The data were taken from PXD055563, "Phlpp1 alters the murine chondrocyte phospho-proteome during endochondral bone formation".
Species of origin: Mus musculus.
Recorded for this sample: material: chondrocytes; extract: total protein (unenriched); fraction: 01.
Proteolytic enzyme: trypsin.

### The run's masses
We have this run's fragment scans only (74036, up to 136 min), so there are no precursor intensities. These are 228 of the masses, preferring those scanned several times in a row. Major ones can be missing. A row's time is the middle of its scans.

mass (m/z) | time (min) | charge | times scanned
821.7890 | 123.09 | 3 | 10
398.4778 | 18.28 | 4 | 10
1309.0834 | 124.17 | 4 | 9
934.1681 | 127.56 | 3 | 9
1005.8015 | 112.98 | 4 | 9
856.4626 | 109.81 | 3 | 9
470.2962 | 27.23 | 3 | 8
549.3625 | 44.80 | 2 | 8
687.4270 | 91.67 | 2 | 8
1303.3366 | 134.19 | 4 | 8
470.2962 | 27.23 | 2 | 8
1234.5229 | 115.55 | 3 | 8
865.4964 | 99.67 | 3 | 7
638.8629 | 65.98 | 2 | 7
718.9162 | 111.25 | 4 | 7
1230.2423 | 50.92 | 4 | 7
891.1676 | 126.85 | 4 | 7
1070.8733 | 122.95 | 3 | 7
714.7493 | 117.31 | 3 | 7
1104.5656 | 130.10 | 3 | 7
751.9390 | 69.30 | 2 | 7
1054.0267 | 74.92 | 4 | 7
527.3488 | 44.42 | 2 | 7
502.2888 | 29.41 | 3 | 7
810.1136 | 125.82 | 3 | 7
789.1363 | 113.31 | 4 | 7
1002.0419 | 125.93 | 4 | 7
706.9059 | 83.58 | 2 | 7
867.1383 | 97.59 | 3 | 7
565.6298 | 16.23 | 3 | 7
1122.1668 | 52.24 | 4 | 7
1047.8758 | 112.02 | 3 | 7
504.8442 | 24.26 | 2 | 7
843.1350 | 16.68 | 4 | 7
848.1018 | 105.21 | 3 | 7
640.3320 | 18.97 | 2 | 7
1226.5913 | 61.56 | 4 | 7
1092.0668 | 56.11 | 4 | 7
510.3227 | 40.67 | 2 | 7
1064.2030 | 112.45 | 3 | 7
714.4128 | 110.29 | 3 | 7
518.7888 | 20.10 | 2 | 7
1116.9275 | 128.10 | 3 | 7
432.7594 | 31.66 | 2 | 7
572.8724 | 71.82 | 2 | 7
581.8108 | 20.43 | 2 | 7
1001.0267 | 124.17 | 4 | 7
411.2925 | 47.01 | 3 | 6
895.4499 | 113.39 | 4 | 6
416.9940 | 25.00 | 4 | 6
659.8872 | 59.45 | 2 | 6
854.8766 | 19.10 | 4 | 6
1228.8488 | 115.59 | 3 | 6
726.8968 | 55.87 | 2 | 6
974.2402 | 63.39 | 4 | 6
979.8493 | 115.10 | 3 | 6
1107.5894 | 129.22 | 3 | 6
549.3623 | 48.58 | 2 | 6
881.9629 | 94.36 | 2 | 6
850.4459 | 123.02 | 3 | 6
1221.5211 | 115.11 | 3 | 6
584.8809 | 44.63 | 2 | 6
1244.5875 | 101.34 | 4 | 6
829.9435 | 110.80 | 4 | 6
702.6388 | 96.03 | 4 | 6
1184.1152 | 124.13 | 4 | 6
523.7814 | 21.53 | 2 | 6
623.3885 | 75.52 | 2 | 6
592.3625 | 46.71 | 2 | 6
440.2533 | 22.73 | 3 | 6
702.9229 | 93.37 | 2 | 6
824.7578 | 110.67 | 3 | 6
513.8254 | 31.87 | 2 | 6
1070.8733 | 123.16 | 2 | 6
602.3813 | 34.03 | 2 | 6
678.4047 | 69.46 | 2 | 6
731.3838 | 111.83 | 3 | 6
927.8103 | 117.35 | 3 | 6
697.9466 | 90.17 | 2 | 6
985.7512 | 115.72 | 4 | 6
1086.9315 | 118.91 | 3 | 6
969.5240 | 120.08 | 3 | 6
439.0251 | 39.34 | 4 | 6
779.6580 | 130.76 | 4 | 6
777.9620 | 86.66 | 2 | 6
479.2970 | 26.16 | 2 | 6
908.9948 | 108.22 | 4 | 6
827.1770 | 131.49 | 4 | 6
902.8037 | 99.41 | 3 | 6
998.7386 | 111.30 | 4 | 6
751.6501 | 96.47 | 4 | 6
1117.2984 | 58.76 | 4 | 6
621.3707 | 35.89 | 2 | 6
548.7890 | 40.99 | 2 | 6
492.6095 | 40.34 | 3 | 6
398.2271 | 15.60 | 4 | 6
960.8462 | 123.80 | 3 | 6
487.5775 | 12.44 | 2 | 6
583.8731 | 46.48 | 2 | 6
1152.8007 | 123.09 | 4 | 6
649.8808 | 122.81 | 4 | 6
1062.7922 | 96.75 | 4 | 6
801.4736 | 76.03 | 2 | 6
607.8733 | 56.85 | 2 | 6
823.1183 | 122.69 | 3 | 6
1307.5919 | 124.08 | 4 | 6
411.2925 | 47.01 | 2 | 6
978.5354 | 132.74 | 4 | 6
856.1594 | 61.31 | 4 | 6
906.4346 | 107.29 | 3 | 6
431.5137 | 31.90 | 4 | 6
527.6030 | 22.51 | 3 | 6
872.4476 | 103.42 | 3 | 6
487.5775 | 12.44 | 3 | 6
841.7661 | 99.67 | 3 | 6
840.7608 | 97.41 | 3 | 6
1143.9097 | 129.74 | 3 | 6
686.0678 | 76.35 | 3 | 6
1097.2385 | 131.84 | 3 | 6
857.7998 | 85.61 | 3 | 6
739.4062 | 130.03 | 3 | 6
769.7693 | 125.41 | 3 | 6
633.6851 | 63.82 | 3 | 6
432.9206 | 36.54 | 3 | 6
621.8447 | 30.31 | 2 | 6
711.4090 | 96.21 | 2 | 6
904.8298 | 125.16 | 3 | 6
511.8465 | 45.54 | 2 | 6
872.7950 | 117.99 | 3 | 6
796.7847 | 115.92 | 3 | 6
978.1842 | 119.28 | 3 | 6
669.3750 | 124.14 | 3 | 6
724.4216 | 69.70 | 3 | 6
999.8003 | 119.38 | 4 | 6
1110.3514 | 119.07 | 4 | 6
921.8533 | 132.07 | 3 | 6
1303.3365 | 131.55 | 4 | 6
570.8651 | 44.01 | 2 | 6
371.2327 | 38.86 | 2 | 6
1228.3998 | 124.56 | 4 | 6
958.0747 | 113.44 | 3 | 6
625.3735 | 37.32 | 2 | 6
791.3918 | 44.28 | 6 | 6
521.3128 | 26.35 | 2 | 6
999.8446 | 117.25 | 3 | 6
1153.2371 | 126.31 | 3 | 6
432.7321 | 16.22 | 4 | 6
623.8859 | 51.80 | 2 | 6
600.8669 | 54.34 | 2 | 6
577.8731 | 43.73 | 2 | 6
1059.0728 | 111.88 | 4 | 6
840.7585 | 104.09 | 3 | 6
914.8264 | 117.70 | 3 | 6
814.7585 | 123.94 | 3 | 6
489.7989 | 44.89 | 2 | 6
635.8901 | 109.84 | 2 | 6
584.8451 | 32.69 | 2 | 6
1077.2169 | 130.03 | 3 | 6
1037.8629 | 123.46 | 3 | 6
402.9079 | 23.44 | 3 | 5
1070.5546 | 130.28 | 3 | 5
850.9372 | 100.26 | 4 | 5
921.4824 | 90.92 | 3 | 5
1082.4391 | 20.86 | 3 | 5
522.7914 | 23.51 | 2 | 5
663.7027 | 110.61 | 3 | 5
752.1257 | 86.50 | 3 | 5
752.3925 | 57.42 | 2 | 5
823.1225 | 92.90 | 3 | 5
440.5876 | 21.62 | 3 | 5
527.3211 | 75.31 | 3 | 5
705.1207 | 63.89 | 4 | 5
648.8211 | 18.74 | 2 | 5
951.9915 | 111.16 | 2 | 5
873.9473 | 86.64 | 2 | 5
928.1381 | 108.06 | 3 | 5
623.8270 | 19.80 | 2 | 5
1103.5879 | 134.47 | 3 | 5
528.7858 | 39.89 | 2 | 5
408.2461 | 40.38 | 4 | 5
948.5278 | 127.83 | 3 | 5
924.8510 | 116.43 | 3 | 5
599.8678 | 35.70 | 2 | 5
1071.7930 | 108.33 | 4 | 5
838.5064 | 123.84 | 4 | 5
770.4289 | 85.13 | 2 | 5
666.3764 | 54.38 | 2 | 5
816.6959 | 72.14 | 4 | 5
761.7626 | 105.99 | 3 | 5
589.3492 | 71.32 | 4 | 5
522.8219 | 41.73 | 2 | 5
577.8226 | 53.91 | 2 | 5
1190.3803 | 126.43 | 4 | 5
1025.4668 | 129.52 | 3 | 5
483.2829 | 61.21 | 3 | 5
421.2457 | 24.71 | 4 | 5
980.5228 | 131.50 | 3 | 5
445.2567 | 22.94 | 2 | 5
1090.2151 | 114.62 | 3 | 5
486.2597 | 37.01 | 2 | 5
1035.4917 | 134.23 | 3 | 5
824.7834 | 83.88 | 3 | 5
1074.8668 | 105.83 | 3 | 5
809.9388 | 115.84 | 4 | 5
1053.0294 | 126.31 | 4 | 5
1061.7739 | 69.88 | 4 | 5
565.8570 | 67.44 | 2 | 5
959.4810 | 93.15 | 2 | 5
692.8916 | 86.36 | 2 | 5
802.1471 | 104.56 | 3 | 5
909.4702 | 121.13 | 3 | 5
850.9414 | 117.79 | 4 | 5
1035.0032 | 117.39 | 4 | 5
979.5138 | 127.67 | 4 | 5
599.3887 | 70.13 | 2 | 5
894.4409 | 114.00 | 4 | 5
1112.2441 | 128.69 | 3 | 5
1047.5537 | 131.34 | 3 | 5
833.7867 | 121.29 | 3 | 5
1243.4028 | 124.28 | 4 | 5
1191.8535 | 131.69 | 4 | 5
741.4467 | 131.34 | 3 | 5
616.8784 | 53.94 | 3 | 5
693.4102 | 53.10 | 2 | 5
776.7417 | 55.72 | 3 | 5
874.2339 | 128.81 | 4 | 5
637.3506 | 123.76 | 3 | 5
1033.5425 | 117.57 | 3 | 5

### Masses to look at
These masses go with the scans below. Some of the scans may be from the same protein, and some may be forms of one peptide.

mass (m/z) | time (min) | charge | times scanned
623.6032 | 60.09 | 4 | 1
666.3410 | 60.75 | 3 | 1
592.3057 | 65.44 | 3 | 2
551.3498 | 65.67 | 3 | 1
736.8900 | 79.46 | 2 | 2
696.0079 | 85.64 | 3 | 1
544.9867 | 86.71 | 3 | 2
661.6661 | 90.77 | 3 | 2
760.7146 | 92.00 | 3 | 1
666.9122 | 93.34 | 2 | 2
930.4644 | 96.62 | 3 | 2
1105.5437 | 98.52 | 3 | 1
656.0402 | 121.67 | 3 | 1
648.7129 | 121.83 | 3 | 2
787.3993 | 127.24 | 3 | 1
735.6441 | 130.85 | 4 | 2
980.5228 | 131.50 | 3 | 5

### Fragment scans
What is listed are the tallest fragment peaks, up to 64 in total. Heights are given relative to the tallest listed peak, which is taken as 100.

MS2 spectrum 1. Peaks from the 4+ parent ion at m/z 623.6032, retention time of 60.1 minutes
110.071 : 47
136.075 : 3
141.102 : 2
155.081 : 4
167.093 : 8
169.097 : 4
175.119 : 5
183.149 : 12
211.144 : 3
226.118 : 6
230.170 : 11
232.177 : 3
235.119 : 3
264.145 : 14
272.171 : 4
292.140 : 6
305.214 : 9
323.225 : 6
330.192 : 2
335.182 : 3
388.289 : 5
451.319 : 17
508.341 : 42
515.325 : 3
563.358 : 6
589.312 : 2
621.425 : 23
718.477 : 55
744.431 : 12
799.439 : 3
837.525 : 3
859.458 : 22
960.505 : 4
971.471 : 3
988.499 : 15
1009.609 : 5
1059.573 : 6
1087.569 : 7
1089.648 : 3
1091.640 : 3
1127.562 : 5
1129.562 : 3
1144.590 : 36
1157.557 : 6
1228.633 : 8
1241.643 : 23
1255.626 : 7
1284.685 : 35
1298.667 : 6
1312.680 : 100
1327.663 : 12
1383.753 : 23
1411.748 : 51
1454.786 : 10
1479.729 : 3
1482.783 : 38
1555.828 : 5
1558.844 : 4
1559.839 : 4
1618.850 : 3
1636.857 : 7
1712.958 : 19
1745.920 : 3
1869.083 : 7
Fragment annotation: 451.319 [y1+ +K[TMTpro]], 508.341 [y2+ +G], 621.425 [y3+ +L], 718.477 [y4+ +P], 1009.609 [y7+ +PGH], 744.431 [b4+], 859.458 [b5+ +D], 988.499 [b6+ +E], 1087.569 [b7+ +V], 1144.590 [b8+ +G], 1241.643 [b9+ +P], 1312.680 [b10+ +A], 1411.748 [b11+ +V], 1482.783 [b12+ +A], 1636.857 [b14+ +PG], 515.325 [b2-NH3+], 971.471 [b6-NH3+], 1127.562 [b8-NH3+], 1618.850 [b14-H2O+], 960.505 [a6+], 1059.573 [a7+], 1284.685 [a10+], 1383.753 [a11+], 1454.786 [a12+], 141.102 [int PA-CO], 155.081 [int GP], 169.097 [int PA], 183.149 [int PL-CO], 211.144 [int PL], 226.118 [int GPA], 235.119 [int HP], 292.140 [int PGH], 110.071 [immonium H], 305.214 [intact tag]
Peptide call: [TMTpro]-ARPDDEVGPAVAPGHPLGK[TMTpro]
P(correct): 0.99

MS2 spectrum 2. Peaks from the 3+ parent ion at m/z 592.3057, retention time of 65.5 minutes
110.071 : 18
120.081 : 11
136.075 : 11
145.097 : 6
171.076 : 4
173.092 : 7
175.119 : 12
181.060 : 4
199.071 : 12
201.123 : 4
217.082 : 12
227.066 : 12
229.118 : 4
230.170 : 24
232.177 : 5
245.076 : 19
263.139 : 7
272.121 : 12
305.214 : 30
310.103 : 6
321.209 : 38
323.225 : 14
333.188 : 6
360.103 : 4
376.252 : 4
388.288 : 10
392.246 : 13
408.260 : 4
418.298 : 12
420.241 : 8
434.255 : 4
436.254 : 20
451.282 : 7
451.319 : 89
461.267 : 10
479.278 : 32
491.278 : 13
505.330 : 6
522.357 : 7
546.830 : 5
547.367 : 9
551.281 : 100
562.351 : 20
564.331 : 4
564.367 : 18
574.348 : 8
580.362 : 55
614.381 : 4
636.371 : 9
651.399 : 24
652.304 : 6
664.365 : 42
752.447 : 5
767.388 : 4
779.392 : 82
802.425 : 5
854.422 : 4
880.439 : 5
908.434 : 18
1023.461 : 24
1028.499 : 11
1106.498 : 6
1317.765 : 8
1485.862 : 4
Fragment annotation: 451.319 [y1+ +K[TMTpro]], 580.362 [y2+ +E], 651.399 [y3+ +A], 752.447 [y4+ +T], 436.254 [b1+ +[TMTpro]-M], 551.281 [b2+ +D], 664.365 [b3+ +I], 779.392 [b4+ +D], 908.434 [b5+ +E], 1023.461 [b6+ +D], 562.351 [y2-H2O+], 1106.498 [b7-H2O+], 408.260 [a1+], 636.371 [a3+], 880.439 [a5+], 145.097 [int TA-CO], 173.092 [int TA], 199.071 [int DT-H2O], 201.123 [int DI-CO], 217.082 [int DT], 227.066 [int DE-H2O], 229.118 [int DI], 245.076 [int DE], 360.103 [int DED], 305.214 [intact tag]
Peptide call: [TMTpro]-MDIDEDTAEK[TMTpro]
P(correct): 0.99

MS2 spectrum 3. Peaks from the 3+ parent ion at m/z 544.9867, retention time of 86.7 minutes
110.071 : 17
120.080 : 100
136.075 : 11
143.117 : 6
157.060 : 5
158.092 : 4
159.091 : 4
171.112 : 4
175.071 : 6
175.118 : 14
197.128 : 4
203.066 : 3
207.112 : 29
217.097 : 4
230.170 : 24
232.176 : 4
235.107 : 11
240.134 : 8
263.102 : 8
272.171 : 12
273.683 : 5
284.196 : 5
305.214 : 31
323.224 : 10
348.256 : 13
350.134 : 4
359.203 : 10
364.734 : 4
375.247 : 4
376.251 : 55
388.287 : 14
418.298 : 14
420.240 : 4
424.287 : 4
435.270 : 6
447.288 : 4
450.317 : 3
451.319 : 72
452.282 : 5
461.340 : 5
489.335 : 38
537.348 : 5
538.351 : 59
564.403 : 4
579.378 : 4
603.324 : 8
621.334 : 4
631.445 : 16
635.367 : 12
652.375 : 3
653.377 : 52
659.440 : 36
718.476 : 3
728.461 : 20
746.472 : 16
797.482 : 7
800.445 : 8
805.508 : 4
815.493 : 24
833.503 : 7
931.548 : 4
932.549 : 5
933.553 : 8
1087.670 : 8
Fragment annotation: 451.319 [y1+ +K[TMTpro]], 538.351 [y2+ +S], 653.377 [y3+ +D], 800.445 [y4+ +F], 376.251 [b1+ +[TMTpro]-A], 489.335 [b2+ +I], 659.440 [b4+ +GL], 746.472 [b5+ +S], 833.503 [b6+ +S], 635.367 [y3-H2O+], 728.461 [b5-H2O+], 815.493 [b6-H2O+], 348.256 [a1+], 461.340 [a2+], 631.445 [a4+], 718.476 [a5+], 805.508 [a6+], 143.117 [int IG-CO], 157.060 [int SS-H2O], 171.112 [int IG], 175.071 [int SS], 203.066 [int DS], 207.112 [int SF-CO], 217.097 [int SF-H2O], 235.107 [int SF], 263.102 [int FD], 284.196 [int IGL], 350.134 [int SFD], 120.080 [immonium F], 305.214 [intact tag]
Peptide call: [TMTpro]-AIGLSSFDSK[TMTpro]
P(correct): 0.99

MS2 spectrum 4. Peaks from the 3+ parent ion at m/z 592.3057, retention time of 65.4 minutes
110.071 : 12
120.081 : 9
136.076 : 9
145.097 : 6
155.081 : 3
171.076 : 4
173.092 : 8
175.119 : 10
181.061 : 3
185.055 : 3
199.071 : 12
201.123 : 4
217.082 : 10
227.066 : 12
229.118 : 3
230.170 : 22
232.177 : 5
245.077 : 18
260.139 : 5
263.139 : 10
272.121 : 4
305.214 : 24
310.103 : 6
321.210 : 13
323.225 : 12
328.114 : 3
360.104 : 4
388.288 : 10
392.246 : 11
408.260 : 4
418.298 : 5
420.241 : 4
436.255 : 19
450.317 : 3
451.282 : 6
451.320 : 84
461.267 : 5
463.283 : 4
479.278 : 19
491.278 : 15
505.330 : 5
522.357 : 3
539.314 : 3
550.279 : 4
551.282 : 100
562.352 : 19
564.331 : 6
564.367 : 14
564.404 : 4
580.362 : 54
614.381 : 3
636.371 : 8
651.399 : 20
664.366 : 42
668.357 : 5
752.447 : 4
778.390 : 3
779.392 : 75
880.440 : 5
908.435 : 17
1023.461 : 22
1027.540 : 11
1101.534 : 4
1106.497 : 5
Same precursor as scan 2 and at about the same time. Shared peaks include scan 2's b3+, b4+, b5+, b6+, y1+, y2+, y3+ and y4+.
Fragment annotation: 451.320 [y1+ +K[TMTpro]], 580.362 [y2+ +E], 651.399 [y3+ +A], 752.447 [y4+ +T], 436.255 [b1+ +[TMTpro]-M], 551.282 [b2+ +D], 664.366 [b3+ +I], 779.392 [b4+ +D], 908.435 [b5+ +E], 1023.461 [b6+ +D], 562.352 [y2-H2O+], 1106.497 [b7-H2O+], 408.260 [a1+], 636.371 [a3+], 880.440 [a5+], 145.097 [int TA-CO], 155.081 [int TA-H2O], 173.092 [int TA], 199.071 [int DT-H2O], 201.123 [int DI-CO], 217.082 [int DT], 227.066 [int DE-H2O], 229.118 [int DI], 245.077 [int DE], 360.104 [int DED], 305.214 [intact tag]
Peptide call: [TMTpro]-MDIDEDTAEK[TMTpro]
P(correct): 0.99

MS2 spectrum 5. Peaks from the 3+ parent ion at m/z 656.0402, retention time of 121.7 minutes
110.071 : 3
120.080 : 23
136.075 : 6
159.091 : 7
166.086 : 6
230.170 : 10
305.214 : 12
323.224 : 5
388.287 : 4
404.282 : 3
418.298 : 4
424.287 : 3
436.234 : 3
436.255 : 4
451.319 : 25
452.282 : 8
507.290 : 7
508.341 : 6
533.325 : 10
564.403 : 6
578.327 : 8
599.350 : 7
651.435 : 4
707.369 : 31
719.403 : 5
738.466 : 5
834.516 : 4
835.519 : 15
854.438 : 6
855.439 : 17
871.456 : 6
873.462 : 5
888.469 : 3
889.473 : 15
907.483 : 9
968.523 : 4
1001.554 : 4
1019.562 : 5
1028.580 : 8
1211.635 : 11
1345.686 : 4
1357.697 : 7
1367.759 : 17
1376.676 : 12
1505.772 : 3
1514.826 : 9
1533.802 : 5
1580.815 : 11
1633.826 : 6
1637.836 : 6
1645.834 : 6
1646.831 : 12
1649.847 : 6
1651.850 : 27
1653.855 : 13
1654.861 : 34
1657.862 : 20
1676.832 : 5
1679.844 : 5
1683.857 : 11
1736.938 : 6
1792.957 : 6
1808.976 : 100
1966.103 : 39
Fragment annotation: 451.319 [y1+ +K[TMTpro]], 508.341 [y2+ +G], 1367.759 [y9+], 1514.826 [y10+ +F], 452.282 [b1+ +[TMTpro]-F], 599.350 [b2+ +F], 1345.686 [b8+], 424.287 [a1+], 1966.103 [parent+], 120.080 [immonium F], 159.091 [immonium W], 305.214 [intact tag]
Peptide call: [TMTpro]-FFPLEAWQIGK[TMTpro] + a sodium ion in place of a proton (+21.982 Da) (site open)
P(correct): 0.40

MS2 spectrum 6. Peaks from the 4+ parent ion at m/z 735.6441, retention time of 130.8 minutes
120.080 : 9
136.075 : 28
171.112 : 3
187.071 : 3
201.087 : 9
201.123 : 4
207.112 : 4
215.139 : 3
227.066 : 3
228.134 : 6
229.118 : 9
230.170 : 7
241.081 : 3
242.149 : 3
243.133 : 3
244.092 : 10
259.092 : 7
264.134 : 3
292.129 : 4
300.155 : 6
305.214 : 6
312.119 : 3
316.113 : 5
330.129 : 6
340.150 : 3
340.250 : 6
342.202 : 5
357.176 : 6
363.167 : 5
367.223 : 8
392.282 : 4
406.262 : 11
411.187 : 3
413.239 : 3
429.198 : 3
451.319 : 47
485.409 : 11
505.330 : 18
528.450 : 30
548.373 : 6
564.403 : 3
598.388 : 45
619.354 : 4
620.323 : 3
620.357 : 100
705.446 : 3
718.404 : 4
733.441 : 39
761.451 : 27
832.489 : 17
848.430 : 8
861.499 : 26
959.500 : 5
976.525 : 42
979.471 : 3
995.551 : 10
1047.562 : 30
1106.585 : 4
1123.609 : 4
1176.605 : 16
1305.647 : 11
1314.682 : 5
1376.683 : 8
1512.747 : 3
Fragment annotation: 451.319 [y1+ +K[TMTpro]], 598.388 [y2+ +F], 761.451 [y3+ +Y], 832.489 [y4+ +A], 995.551 [y5+ +Y], 1123.609 [y6+ +Q], 406.262 [b1+ +[TMTpro]-T], 505.330 [b2+ +V], 620.357 [b3+ +D], 733.441 [b4+ +L], 861.499 [b5+ +Q], 976.525 [b6+ +D], 1047.562 [b7+ +A], 1176.605 [b8+ +E], 1305.647 [b9+ +E], 1376.683 [b10+ +A], 1106.585 [y6-NH3+], 959.500 [b6-NH3+], 705.446 [a4+], 171.112 [int AV], 187.071 [int DA], 201.087 [int AE], 201.123 [int DL-CO], 215.139 [int EL-CO], 228.134 [int VQ], 229.118 [int DL], 241.081 [int EE-H2O], 242.149 [int LQ], 243.133 [int EL], 244.092 [int QD], 259.092 [int EE], 264.134 [int QY-CO], 292.129 [int QY], 300.155 [int EAV], 312.119 [int AEE-H2O], 316.113 [int DAE], 330.129 [int AEE], 342.202 [int VEL], 357.176 [int DLQ], 363.167 [int QYA], 413.239 [int AVEL], 429.198 [int EEAV], 120.080 [immonium F], 136.075 [immonium Y], 305.214 [intact tag]
Peptide call: [TMTpro]-TVDLQDAEEAVELVQYAYFK[TMTpro]
P(correct): 0.99

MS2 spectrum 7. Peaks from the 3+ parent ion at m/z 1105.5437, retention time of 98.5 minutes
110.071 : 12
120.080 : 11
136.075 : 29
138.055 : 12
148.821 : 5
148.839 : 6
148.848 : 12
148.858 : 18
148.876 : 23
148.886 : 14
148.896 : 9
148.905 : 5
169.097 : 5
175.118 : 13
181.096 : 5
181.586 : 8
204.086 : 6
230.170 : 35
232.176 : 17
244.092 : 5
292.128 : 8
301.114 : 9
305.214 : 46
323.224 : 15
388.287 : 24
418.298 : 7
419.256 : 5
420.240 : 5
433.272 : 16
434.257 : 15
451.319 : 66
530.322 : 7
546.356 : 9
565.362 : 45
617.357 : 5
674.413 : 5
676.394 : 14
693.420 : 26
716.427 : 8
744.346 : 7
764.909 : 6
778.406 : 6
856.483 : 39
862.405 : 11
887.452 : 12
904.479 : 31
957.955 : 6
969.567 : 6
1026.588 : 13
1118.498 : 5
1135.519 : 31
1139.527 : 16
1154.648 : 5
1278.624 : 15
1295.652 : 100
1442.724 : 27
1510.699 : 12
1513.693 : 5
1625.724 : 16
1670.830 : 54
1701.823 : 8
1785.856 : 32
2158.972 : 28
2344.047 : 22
Fragment annotation: 451.319 [y1+ +K[TMTpro]], 565.362 [y2+ +N], 693.420 [y3+ +Q], 856.483 [y4+ +Y], 969.567 [y5+ +I], 1026.588 [y6+ +G], 1154.648 [y7+ +Q], 434.257 [b1+ +[TMTpro]-E], 904.479 [b5+], 1295.652 [b8+ +YLD], 1442.724 [b9+ +F], 778.406 [b10++ +L], 1670.830 [b11+ +D], 1785.856 [b12+ +D], 957.955 [b13++ +E], 2158.972 [b15+ +ED], 2344.047 [b17+ +QG], 676.394 [y3-NH3+], 887.452 [b5-NH3+], 1278.624 [b8-NH3+], 244.092 [int DQ], 292.128 [int YQ], 301.114 [int DQG], 120.080 [immonium F], 136.075 [immonium Y], 305.214 [intact tag]
Peptide call: [TMTpro]-EAQRDYLDFLDDEEDQGIYQNK[TMTpro] isolated at M+2
P(correct): 0.99

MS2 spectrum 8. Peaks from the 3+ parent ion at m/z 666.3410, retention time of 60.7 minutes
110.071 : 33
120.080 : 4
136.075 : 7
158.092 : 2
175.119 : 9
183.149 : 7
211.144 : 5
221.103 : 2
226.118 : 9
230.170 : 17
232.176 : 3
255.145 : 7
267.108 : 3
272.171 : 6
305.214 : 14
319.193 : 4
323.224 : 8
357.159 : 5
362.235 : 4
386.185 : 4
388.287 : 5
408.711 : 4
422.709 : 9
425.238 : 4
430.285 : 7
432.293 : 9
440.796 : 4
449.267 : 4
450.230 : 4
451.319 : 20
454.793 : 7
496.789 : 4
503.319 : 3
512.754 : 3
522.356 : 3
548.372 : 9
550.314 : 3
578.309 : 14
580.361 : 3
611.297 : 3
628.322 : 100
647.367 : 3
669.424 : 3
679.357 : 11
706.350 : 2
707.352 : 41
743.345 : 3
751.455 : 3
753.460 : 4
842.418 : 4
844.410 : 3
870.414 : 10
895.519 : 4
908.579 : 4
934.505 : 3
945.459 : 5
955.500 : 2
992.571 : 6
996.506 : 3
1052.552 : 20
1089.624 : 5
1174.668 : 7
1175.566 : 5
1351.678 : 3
Fragment annotation: 175.119 [y1+ +R], 272.171 [y2+ +P], 628.322 [y5+ +PQM], 743.345 [y6+ +D], 842.418 [y7+ +V], 955.500 [y8+ +L], 1052.552 [y9+ +P], 362.235 [b1+ +[TMTpro]-G], 449.267 [b2+ +S], 578.309 [b3+ +E], 707.352 [b4+ +E], 844.410 [b5+ +H], 422.709 [b5++], 945.459 [b6+ +T], 158.092 [y1-NH3+], 255.145 [y2-NH3+], 386.185 [y3-NH3+], 611.297 [y5-NH3+], 512.754 [b7-H2O++], 1351.678 [b10-H2O+], 550.314 [a3+], 679.357 [a4+], 183.149 [int PL-CO], 211.144 [int PL], 226.118 [int PQ], 267.108 [int EH], 357.159 [int PQM], 425.238 [int PLVD], 110.071 [immonium H], 305.214 [intact tag]
Peptide call: [TMTpro]-GSEEHTPLVDPQMPR
P(correct): 0.99

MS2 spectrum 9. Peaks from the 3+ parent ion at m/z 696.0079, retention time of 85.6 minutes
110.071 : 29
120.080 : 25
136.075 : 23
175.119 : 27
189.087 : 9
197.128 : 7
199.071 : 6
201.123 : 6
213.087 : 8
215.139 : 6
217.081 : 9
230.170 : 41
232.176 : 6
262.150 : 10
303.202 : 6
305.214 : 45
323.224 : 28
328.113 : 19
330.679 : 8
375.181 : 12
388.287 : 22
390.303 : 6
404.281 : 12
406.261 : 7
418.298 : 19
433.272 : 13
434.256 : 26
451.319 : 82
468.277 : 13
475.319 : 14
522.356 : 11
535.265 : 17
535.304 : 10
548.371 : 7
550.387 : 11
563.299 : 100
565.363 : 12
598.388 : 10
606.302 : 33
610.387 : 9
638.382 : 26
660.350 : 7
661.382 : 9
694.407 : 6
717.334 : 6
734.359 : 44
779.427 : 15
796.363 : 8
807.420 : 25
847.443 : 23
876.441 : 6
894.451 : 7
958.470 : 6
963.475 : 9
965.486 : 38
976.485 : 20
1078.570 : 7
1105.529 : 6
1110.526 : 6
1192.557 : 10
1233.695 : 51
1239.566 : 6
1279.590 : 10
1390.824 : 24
Fragment annotation: 175.119 [y1+ +R], 262.150 [y2+ +S], 535.265 [y4+ +C[Carbamidomethyl]L], 606.302 [y5+ +A], 734.359 [y6+ +Q], 847.443 [y7+ +I], 976.485 [y8+ +E], 1105.529 [y9+ +E], 1192.557 [y10+ +S], 1279.590 [y11+ +S], 434.256 [b1+ +[TMTpro]-E], 563.299 [b2+ +E], 660.350 [b3+ +P], 807.420 [b4+ +F], 894.451 [b5+ +S], 1110.526 [b7+ +SE], 1239.566 [b8+ +E], 717.334 [y6-NH3+], 958.470 [y8-H2O+], 876.441 [b5-H2O+], 963.475 [b6-H2O+], 406.261 [a1+], 535.304 [a2+], 779.427 [a4+], 120.080 [immonium F], 305.214 [intact tag]
Peptide call: [TMTpro]-EEPFSSEEIQAC[Carbamidomethyl]LSR
P(correct): 0.99
Likely co-fragmented peptide: [TMTpro]-IGYPDDIISNENK[TMTpro], 3+, precursor 696.05. Ions: 451.319 [y1+], 475.319 [b2+], 565.363 [y2+], 638.382 [b3+], 694.407 [y3+], 965.486 [b6+], 1078.570 [b7+]

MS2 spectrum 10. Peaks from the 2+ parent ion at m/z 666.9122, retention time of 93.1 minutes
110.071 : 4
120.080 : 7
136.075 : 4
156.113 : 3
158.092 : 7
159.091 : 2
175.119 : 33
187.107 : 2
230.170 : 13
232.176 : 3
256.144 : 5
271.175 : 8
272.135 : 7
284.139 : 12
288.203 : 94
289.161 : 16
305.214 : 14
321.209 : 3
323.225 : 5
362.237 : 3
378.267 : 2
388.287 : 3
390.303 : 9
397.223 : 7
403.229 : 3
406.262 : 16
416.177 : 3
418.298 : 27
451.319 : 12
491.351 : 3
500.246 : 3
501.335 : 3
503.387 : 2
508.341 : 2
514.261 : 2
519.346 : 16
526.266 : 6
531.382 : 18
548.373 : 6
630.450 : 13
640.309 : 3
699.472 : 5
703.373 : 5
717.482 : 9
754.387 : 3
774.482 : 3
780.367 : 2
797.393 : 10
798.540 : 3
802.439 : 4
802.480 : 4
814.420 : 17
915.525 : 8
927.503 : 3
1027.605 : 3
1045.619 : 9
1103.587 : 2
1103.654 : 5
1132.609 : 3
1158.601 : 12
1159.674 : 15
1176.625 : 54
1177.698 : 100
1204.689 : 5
Fragment annotation: 175.119 [y1+ +R], 288.203 [y2+ +L], 403.229 [y3+ +D], 703.373 [y6+ +SVN], 802.439 [y7+ +V], 915.525 [y8+ +I], 418.298 [b1+ +[TMTpro]-L], 531.382 [b2+ +I], 630.450 [b3+ +V], 717.482 [b4+ +S], 1045.619 [b7+ +VND], 158.092 [y1-NH3+], 271.175 [y2-NH3+], 500.246 [y4-NH3+], 699.472 [b4-H2O+], 798.540 [b5-H2O+], 1027.605 [b7-H2O+], 390.303 [a1+], 503.387 [a2+], 416.177 [int SVND], 305.214 [intact tag]
Peptide call: [TMTpro]-LIVSVNDLR
P(correct): 0.99

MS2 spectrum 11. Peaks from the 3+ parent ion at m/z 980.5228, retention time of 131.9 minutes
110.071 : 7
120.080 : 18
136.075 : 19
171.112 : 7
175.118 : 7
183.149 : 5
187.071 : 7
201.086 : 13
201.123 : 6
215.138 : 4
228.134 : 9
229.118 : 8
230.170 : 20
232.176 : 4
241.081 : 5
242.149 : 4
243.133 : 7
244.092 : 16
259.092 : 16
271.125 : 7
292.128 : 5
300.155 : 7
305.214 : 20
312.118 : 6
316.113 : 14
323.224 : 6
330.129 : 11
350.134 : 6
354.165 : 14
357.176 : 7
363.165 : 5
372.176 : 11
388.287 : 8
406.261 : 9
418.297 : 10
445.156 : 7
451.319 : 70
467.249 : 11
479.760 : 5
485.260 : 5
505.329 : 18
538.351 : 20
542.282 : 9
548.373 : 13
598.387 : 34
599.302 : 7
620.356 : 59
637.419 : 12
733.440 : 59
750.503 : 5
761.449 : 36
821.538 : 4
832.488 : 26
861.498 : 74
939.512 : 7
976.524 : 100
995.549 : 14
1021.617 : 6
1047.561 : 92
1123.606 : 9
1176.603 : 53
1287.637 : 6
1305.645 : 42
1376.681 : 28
Same neutral mass as scan 6, at another charge. Recurring here: that scan's b9+, b10+, y1+, y2+, y3+, y4+, y5+ and y6+.
Fragment annotation: 451.319 [y1+ +K[TMTpro]], 598.387 [y2+ +F], 761.449 [y3+ +Y], 832.488 [y4+ +A], 995.549 [y5+ +Y], 1123.606 [y6+ +Q], 406.261 [b1+ +[TMTpro]-T], 505.329 [b2+ +V], 620.356 [b3+ +D], 733.440 [b4+ +L], 861.498 [b5+ +Q], 976.524 [b6+ +D], 1047.561 [b7+ +A], 1176.603 [b8+ +E], 1305.645 [b9+ +E], 1376.681 [b10+ +A], 1287.637 [b9-H2O+], 171.112 [int AV], 187.071 [int DA], 201.086 [int AE], 201.123 [int DL-CO], 215.138 [int EL-CO], 228.134 [int VQ], 229.118 [int DL], 241.081 [int EE-H2O], 242.149 [int LQ], 243.133 [int EL], 244.092 [int QD], 259.092 [int EE], 292.128 [int QY], 300.155 [int EAV], 312.118 [int AEE-H2O], 316.113 [int DAE], 330.129 [int AEE], 357.176 [int DLQ], 363.165 [int QYA], 445.156 [int DAEE], 120.080 [immonium F], 136.075 [immonium Y], 305.214 [intact tag]
Peptide call: [TMTpro]-TVDLQDAEEAVELVQYAYFK[TMTpro]
P(correct): 0.99

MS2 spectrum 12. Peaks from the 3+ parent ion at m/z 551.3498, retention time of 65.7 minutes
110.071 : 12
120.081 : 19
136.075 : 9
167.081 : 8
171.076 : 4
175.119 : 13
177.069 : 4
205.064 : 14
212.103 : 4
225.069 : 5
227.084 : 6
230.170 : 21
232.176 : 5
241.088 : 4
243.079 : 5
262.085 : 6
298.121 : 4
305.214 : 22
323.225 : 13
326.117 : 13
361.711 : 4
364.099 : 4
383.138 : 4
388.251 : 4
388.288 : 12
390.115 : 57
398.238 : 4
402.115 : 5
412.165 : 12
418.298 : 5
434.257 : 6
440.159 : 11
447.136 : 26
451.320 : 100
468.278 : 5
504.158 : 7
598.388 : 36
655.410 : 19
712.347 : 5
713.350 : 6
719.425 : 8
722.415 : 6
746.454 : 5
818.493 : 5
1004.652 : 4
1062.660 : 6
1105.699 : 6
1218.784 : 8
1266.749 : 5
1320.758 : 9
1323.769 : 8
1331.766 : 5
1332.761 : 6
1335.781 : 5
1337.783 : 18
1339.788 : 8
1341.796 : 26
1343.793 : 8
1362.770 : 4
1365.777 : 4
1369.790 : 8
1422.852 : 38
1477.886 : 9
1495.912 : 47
Fragment annotation: 175.119 [y1+ +R], 1004.652 [y6+], 1105.699 [y7+ +T], 1218.784 [y8+ +L], 434.257 [b1+ +[TMTpro]-E], 719.425 [b4+ +LTA], 818.493 [b5+ +V], 305.214 [intact tag]
Peptide call: [TMTpro]-ELTAVVQK[TMTpro]R
P(correct): 0.90

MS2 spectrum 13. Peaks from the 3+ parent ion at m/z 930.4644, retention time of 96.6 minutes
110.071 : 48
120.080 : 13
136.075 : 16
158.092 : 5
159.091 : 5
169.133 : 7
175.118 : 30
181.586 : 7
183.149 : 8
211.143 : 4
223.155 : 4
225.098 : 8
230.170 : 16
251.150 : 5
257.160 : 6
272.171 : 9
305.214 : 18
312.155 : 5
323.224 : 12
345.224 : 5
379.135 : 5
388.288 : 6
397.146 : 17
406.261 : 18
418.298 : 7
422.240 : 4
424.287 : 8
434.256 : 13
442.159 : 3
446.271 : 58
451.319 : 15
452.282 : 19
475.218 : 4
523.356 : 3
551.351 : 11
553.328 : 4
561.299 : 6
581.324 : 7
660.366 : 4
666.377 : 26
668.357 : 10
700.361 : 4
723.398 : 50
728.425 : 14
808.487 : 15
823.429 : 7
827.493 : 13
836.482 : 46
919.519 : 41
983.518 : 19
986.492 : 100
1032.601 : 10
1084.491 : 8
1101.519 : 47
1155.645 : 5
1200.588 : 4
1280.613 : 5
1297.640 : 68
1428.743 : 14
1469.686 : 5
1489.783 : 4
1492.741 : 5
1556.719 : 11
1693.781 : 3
Fragment annotation: 175.118 [y1+ +R], 345.224 [y3+ +AV], 446.271 [y4+ +T], 561.299 [y5+ +D], 660.366 [y6+ +V], 823.429 [y7+ +Y], 986.492 [y8+ +Y], 1101.519 [y9+ +N[Deamidated]], 1200.588 [y10+ +V], 1297.640 [y11+ +P], 1469.686 [y13+ +GD], 1556.719 [y14+ +S], 1693.781 [y15+ +H], 452.282 [b1+ +[TMTpro]-F], 551.351 [b2+ +V], 666.377 [b3+ +D], 723.398 [b4+ +G], 836.482 [b5+ +L], 983.518 [b6+ +M[Oxidation]], 1492.741 [b11+], 158.092 [y1-NH3+], 257.160 [y2-NH3+], 1084.491 [y9-NH3+], 1280.613 [y11-NH3+], 919.519 [b6-CH4SO+], 1032.601 [b7-CH4SO+], 1428.743 [b11-CH4SO+], 424.287 [a1+], 523.356 [a2+], 808.487 [a5+], 223.155 [int IH-CO], 225.098 [int HS], 251.150 [int IH], 312.155 [int DPV], 397.146 [int HSGD], 442.159 [int N[Deamidated]YY], 475.218 [int PVN[Deamidated]Y], 110.071 [immonium H], 120.080 [immonium F], 136.075 [immonium Y], 305.214 [intact tag]
Peptide call: [TMTpro]-FVDGLM[Oxidation]IHSGDPVN[Deamidated]YYVDTAVR
P(correct): 0.99

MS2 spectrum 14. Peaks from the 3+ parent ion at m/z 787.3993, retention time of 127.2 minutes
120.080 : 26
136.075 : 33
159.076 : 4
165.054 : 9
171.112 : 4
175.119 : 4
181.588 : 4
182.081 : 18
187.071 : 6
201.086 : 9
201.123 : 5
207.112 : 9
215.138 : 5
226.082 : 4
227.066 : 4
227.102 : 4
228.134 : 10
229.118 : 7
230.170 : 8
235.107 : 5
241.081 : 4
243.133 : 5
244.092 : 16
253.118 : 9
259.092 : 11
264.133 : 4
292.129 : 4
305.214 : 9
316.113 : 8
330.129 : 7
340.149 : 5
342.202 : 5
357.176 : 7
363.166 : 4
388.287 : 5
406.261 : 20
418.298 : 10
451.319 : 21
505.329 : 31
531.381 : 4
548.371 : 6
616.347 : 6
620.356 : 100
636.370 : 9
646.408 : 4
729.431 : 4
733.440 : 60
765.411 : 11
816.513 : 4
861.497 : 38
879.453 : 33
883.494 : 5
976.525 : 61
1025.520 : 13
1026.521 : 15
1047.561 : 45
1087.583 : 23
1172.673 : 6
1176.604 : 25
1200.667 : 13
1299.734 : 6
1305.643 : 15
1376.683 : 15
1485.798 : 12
Against scan 11, this peptide measures about 579.37 Da lighter. Shared peaks include that scan's b3+, b4+, b5+, b6+, b7+, b8+, b9+ and b10+. Moved by the same mass: that scan's y3+ to 182.081 (y1+ here), y4+ to 253.118 (y2+ here).
Fragment annotation: 182.081 [y1+ +Y], 253.118 [y2+ +A], 406.261 [b1+ +[TMTpro]-T], 505.329 [b2+ +V], 620.356 [b3+ +D], 733.440 [b4+ +L], 861.497 [b5+ +Q], 976.525 [b6+ +D], 1047.561 [b7+ +A], 1176.604 [b8+ +E], 1305.643 [b9+ +E], 1376.683 [b10+ +A], 235.107 [y2-H2O+], 159.076 [int DA-CO], 171.112 [int AV], 187.071 [int DA], 201.086 [int AE], 201.123 [int DL-CO], 215.138 [int EL-CO], 228.134 [int VQ], 229.118 [int DL], 241.081 [int EE-H2O], 243.133 [int EL], 244.092 [int QD], 259.092 [int EE], 264.133 [int QY-CO], 292.129 [int QY], 316.113 [int DAE], 330.129 [int AEE], 342.202 [int VEL], 357.176 [int DLQ], 363.166 [int QYA], 136.075 [immonium Y], 305.214 [intact tag]
Peptide call: [TMTpro]-TVDLQDAEEAVELVQYAY
P(correct): 0.99

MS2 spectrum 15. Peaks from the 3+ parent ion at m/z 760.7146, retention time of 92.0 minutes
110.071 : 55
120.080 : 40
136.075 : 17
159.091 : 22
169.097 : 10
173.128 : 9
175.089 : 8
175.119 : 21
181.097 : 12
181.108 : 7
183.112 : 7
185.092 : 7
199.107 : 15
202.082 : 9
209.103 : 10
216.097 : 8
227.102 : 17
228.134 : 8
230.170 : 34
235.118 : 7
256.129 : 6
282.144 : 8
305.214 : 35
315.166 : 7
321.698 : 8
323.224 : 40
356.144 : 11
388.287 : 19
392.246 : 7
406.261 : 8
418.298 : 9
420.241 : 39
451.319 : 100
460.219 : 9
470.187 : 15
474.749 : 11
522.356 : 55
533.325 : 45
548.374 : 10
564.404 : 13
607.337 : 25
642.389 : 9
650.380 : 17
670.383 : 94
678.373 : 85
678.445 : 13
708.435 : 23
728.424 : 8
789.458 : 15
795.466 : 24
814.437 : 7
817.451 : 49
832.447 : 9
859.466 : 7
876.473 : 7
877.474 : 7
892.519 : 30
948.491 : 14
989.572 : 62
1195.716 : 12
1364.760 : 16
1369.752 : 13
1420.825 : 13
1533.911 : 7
Fragment annotation: 451.319 [y1+ +K[TMTpro]], 522.356 [y2+ +A], 708.435 [y3+ +W], 795.466 [y4+ +S], 892.519 [y5+ +P], 989.572 [y6+ +P], 175.089 [a2+], 256.129 [int GTP], 282.144 [int PPS], 315.166 [int SNI], 356.144 [int PEE], 470.187 [int PEEN], 120.080 [immonium F], 159.091 [immonium W], 305.214 [intact tag]
Peptide call: MASNIFGTPEENPPSWAK[TMTpro]
P(correct): 0.90

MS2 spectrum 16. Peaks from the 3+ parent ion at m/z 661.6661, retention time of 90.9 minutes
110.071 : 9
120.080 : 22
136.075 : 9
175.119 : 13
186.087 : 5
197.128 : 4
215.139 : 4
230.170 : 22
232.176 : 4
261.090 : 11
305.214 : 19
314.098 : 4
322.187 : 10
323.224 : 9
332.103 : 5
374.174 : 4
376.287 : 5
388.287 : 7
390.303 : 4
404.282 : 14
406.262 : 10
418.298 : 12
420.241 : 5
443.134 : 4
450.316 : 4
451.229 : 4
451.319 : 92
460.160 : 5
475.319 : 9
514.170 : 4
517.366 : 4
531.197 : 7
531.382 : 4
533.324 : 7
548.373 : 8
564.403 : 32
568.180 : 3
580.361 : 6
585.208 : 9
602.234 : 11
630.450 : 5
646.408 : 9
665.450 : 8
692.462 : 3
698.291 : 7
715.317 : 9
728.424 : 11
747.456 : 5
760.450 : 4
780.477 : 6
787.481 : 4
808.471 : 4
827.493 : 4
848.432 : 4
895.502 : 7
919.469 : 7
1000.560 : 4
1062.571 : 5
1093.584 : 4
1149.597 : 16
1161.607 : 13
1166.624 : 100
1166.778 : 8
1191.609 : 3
Fragment annotation: 451.319 [y1+ +K[TMTpro]], 564.403 [y2+ +L], 665.450 [y3+ +T], 780.477 [y4+ +D], 895.502 [y5+ +D], 332.103 [b3+ +C[Carbamidomethyl]GN], 460.160 [b4+ +Q], 531.197 [b5+ +A], 602.234 [b6+ +A], 715.317 [b7+ +I], 443.134 [b4-NH3+], 514.170 [b5-NH3+], 585.208 [b6-NH3+], 698.291 [b7-NH3+], 374.174 [int IME], 305.214 [intact tag]
Peptide call: C[Carbamidomethyl]GNQAAIMELDDTLK[TMTpro]
P(correct): 0.99

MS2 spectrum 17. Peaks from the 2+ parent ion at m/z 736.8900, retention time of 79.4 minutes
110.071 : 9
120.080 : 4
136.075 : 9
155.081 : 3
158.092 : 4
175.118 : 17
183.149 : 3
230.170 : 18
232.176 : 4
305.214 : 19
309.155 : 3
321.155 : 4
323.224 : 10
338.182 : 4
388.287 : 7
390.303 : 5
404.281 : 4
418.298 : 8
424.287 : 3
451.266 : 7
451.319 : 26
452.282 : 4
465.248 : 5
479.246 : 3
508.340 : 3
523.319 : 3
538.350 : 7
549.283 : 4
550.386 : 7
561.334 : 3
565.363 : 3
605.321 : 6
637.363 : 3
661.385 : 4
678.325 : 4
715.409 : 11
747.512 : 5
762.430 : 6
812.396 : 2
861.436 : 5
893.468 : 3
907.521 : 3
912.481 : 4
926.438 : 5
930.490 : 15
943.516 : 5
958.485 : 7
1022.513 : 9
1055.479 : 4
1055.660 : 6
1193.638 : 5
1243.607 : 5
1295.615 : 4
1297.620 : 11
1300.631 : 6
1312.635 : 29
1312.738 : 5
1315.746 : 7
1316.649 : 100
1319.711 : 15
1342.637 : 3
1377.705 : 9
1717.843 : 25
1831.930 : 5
Fragment annotation: 175.118 [y1+ +R], 338.182 [y2+ +Y], 451.266 [y3+ +L], 812.396 [y6+ +TME], 926.438 [y7+ +N], 1055.479 [y8+ +E], 418.298 [b1+ +[TMTpro]-L], 661.385 [b3+ +EN], 762.430 [b4+ +T], 893.468 [b5+ +M], 1022.513 [b6+ +E], 158.092 [y1-NH3+], 321.155 [y2-NH3+], 390.303 [a1+], 136.075 [immonium Y], 305.214 [intact tag]
Peptide call: [TMTpro]-LENTMELYR
P(correct): 0.99

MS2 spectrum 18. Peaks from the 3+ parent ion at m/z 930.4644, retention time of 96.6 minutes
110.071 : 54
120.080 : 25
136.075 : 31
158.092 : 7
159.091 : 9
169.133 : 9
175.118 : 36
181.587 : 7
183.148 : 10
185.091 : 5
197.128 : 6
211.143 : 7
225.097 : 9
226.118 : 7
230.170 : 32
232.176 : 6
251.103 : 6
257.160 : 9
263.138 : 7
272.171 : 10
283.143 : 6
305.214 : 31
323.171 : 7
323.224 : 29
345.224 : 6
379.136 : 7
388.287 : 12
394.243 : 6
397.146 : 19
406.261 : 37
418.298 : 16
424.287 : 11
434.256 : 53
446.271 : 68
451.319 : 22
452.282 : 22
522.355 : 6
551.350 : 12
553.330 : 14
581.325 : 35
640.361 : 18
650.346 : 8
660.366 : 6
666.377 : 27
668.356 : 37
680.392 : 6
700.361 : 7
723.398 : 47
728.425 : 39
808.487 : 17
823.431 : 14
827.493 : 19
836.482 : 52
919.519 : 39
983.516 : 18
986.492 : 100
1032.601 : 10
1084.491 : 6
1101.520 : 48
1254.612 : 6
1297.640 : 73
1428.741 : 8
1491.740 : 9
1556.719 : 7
The same precursor as scan 13 and at about the same time. Shared peaks include scan 13's y3+, y4+, y6+, y7+, y8+, y9+, y11+ and y14+.
Fragment annotation: 175.118 [y1+ +R], 345.224 [y3+ +AV], 446.271 [y4+ +T], 660.366 [y6+ +VD], 823.431 [y7+ +Y], 986.492 [y8+ +Y], 1101.520 [y9+ +N[Deamidated]], 1297.640 [y11+ +PV], 1556.719 [y14+ +SGD], 452.282 [b1+ +[TMTpro]-F], 551.350 [b2+ +V], 666.377 [b3+ +D], 723.398 [b4+ +G], 836.482 [b5+ +L], 983.516 [b6+ +M[Oxidation]], 158.092 [y1-NH3+], 257.160 [y2-NH3+], 1084.491 [y9-NH3+], 919.519 [b6-CH4SO+], 1032.601 [b7-CH4SO+], 1428.741 [b11-CH4SO+], 424.287 [a1+], 808.487 [a5+], 169.133 [int PV-CO], 197.128 [int PV], 225.097 [int HS], 263.138 [int YV], 397.146 [int HSGD], 110.071 [immonium H], 120.080 [immonium F], 136.075 [immonium Y], 305.214 [intact tag]
Peptide call: [TMTpro]-FVDGLM[Oxidation]IHSGDPVN[Deamidated]YYVDTAVR
P(correct): 0.99

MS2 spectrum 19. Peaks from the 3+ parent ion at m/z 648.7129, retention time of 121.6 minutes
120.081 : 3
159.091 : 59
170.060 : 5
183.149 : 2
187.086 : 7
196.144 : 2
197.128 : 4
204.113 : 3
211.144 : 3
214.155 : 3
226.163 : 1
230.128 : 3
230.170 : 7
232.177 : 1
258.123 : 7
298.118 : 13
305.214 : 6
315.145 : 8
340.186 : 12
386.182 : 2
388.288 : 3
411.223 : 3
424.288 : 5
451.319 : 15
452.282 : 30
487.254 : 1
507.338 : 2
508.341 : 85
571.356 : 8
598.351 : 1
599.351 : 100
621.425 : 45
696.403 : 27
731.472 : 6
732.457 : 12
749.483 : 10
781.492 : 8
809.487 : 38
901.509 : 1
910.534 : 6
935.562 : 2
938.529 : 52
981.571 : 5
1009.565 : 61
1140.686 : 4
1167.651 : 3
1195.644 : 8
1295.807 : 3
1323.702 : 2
Fragment annotation: 451.319 [y1+ +K[TMTpro]], 226.163 [y1++], 508.341 [y2+ +G], 621.425 [y3+ +I], 749.483 [y4+ +Q], 935.562 [y5+ +W], 452.282 [b1+ +[TMTpro]-F], 599.351 [b2+ +F], 696.403 [b3+ +P], 809.487 [b4+ +L], 938.529 [b5+ +E], 1009.565 [b6+ +A], 1195.644 [b7+ +W], 1323.702 [b8+ +Q], 731.472 [y4-H2O+], 732.457 [y4-NH3+], 424.288 [a1+], 571.356 [a2+], 781.492 [a4+], 910.534 [a5+], 981.571 [a6+], 1167.651 [a7+], 183.149 [int PL-CO], 211.144 [int PL], 230.128 [int AW-CO], 258.123 [int AW], 315.145 [int WQ], 340.186 [int PLE], 386.182 [int AWQ], 411.223 [int PLEA], 487.254 [int FPLE], 120.081 [immonium F], 159.091 [immonium W], 305.214 [intact tag]
Peptide call: [TMTpro]-FFPLEAWQIGK[TMTpro]
P(correct): 0.99

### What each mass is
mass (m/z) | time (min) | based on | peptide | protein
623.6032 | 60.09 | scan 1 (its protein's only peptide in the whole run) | [TMTpro]-ARPDDEVGPAVAPGHPLGK[TMTpro] | Flvcr1 (rests on one peptide)
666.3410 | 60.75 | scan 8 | [TMTpro]-GSEEHTPLVDPQMPR | Tulp3
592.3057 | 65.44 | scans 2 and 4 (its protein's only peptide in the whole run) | [TMTpro]-MDIDEDTAEK[TMTpro] | Hsd17b7 (rests on one peptide)
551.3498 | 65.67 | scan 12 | [TMTpro]-ELTAVVQK[TMTpro]R | Rps3
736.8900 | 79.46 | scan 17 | [TMTpro]-LENTMELYR | Ppip5k2
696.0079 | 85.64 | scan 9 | [TMTpro]-EEPFSSEEIQAC[Carbamidomethyl]LSR | Mcm3
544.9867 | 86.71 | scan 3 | [TMTpro]-AIGLSSFDSK[TMTpro] | Tulp3
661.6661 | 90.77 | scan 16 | C[Carbamidomethyl]GNQAAIMELDDTLK[TMTpro] | Ppp2ca (or a close relative)
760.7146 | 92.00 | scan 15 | MASNIFGTPEENPPSWAK[TMTpro] | Jpt1
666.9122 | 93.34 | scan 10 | [TMTpro]-LIVSVNDLR | Mcm3
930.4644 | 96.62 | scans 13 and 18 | [TMTpro]-FVDGLM[Oxidation]IHSGDPVN[Deamidated]YYVDTAVR | Rps3
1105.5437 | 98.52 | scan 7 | [TMTpro]-EAQRDYLDFLDDEEDQGIYQNK[TMTpro] isolated at M+2 | Mcm3
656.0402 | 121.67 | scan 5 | [TMTpro]-FFPLEAWQIGK[TMTpro] and a sodium ion in place of a proton (+21.982 Da), position not fixed by the fragments (only a guess) | Ddt, if the peptide is right
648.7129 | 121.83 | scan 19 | [TMTpro]-FFPLEAWQIGK[TMTpro] | Ddt
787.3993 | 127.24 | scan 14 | [TMTpro]-TVDLQDAEEAVELVQYAY | Mcm3
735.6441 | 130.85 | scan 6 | [TMTpro]-TVDLQDAEEAVELVQYAYFK[TMTpro] | Mcm3
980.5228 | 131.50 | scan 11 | [TMTpro]-TVDLQDAEEAVELVQYAYFK[TMTpro] | Mcm3

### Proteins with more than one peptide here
- Scans 3 and 8: 2 peptides of Tubby-related protein 3 (Tulp3, O88413). These scans cover residues 64-78 and 447-456 of its 460 residues.
- Scans 6, 7, 9, 10, 11 and 14: 5 peptides of DNA replication licensing factor MCM3 (Mcm3, P25206). These scans cover residues 14-35, 47-55, 636-655 and 781-795 of its 812 residues.
- Scans 12, 13 and 18: 2 peptides of Small ribosomal subunit protein uS3 (Rps3, P62908). These scans cover residues 68-76 and 152-173 of its 243 residues.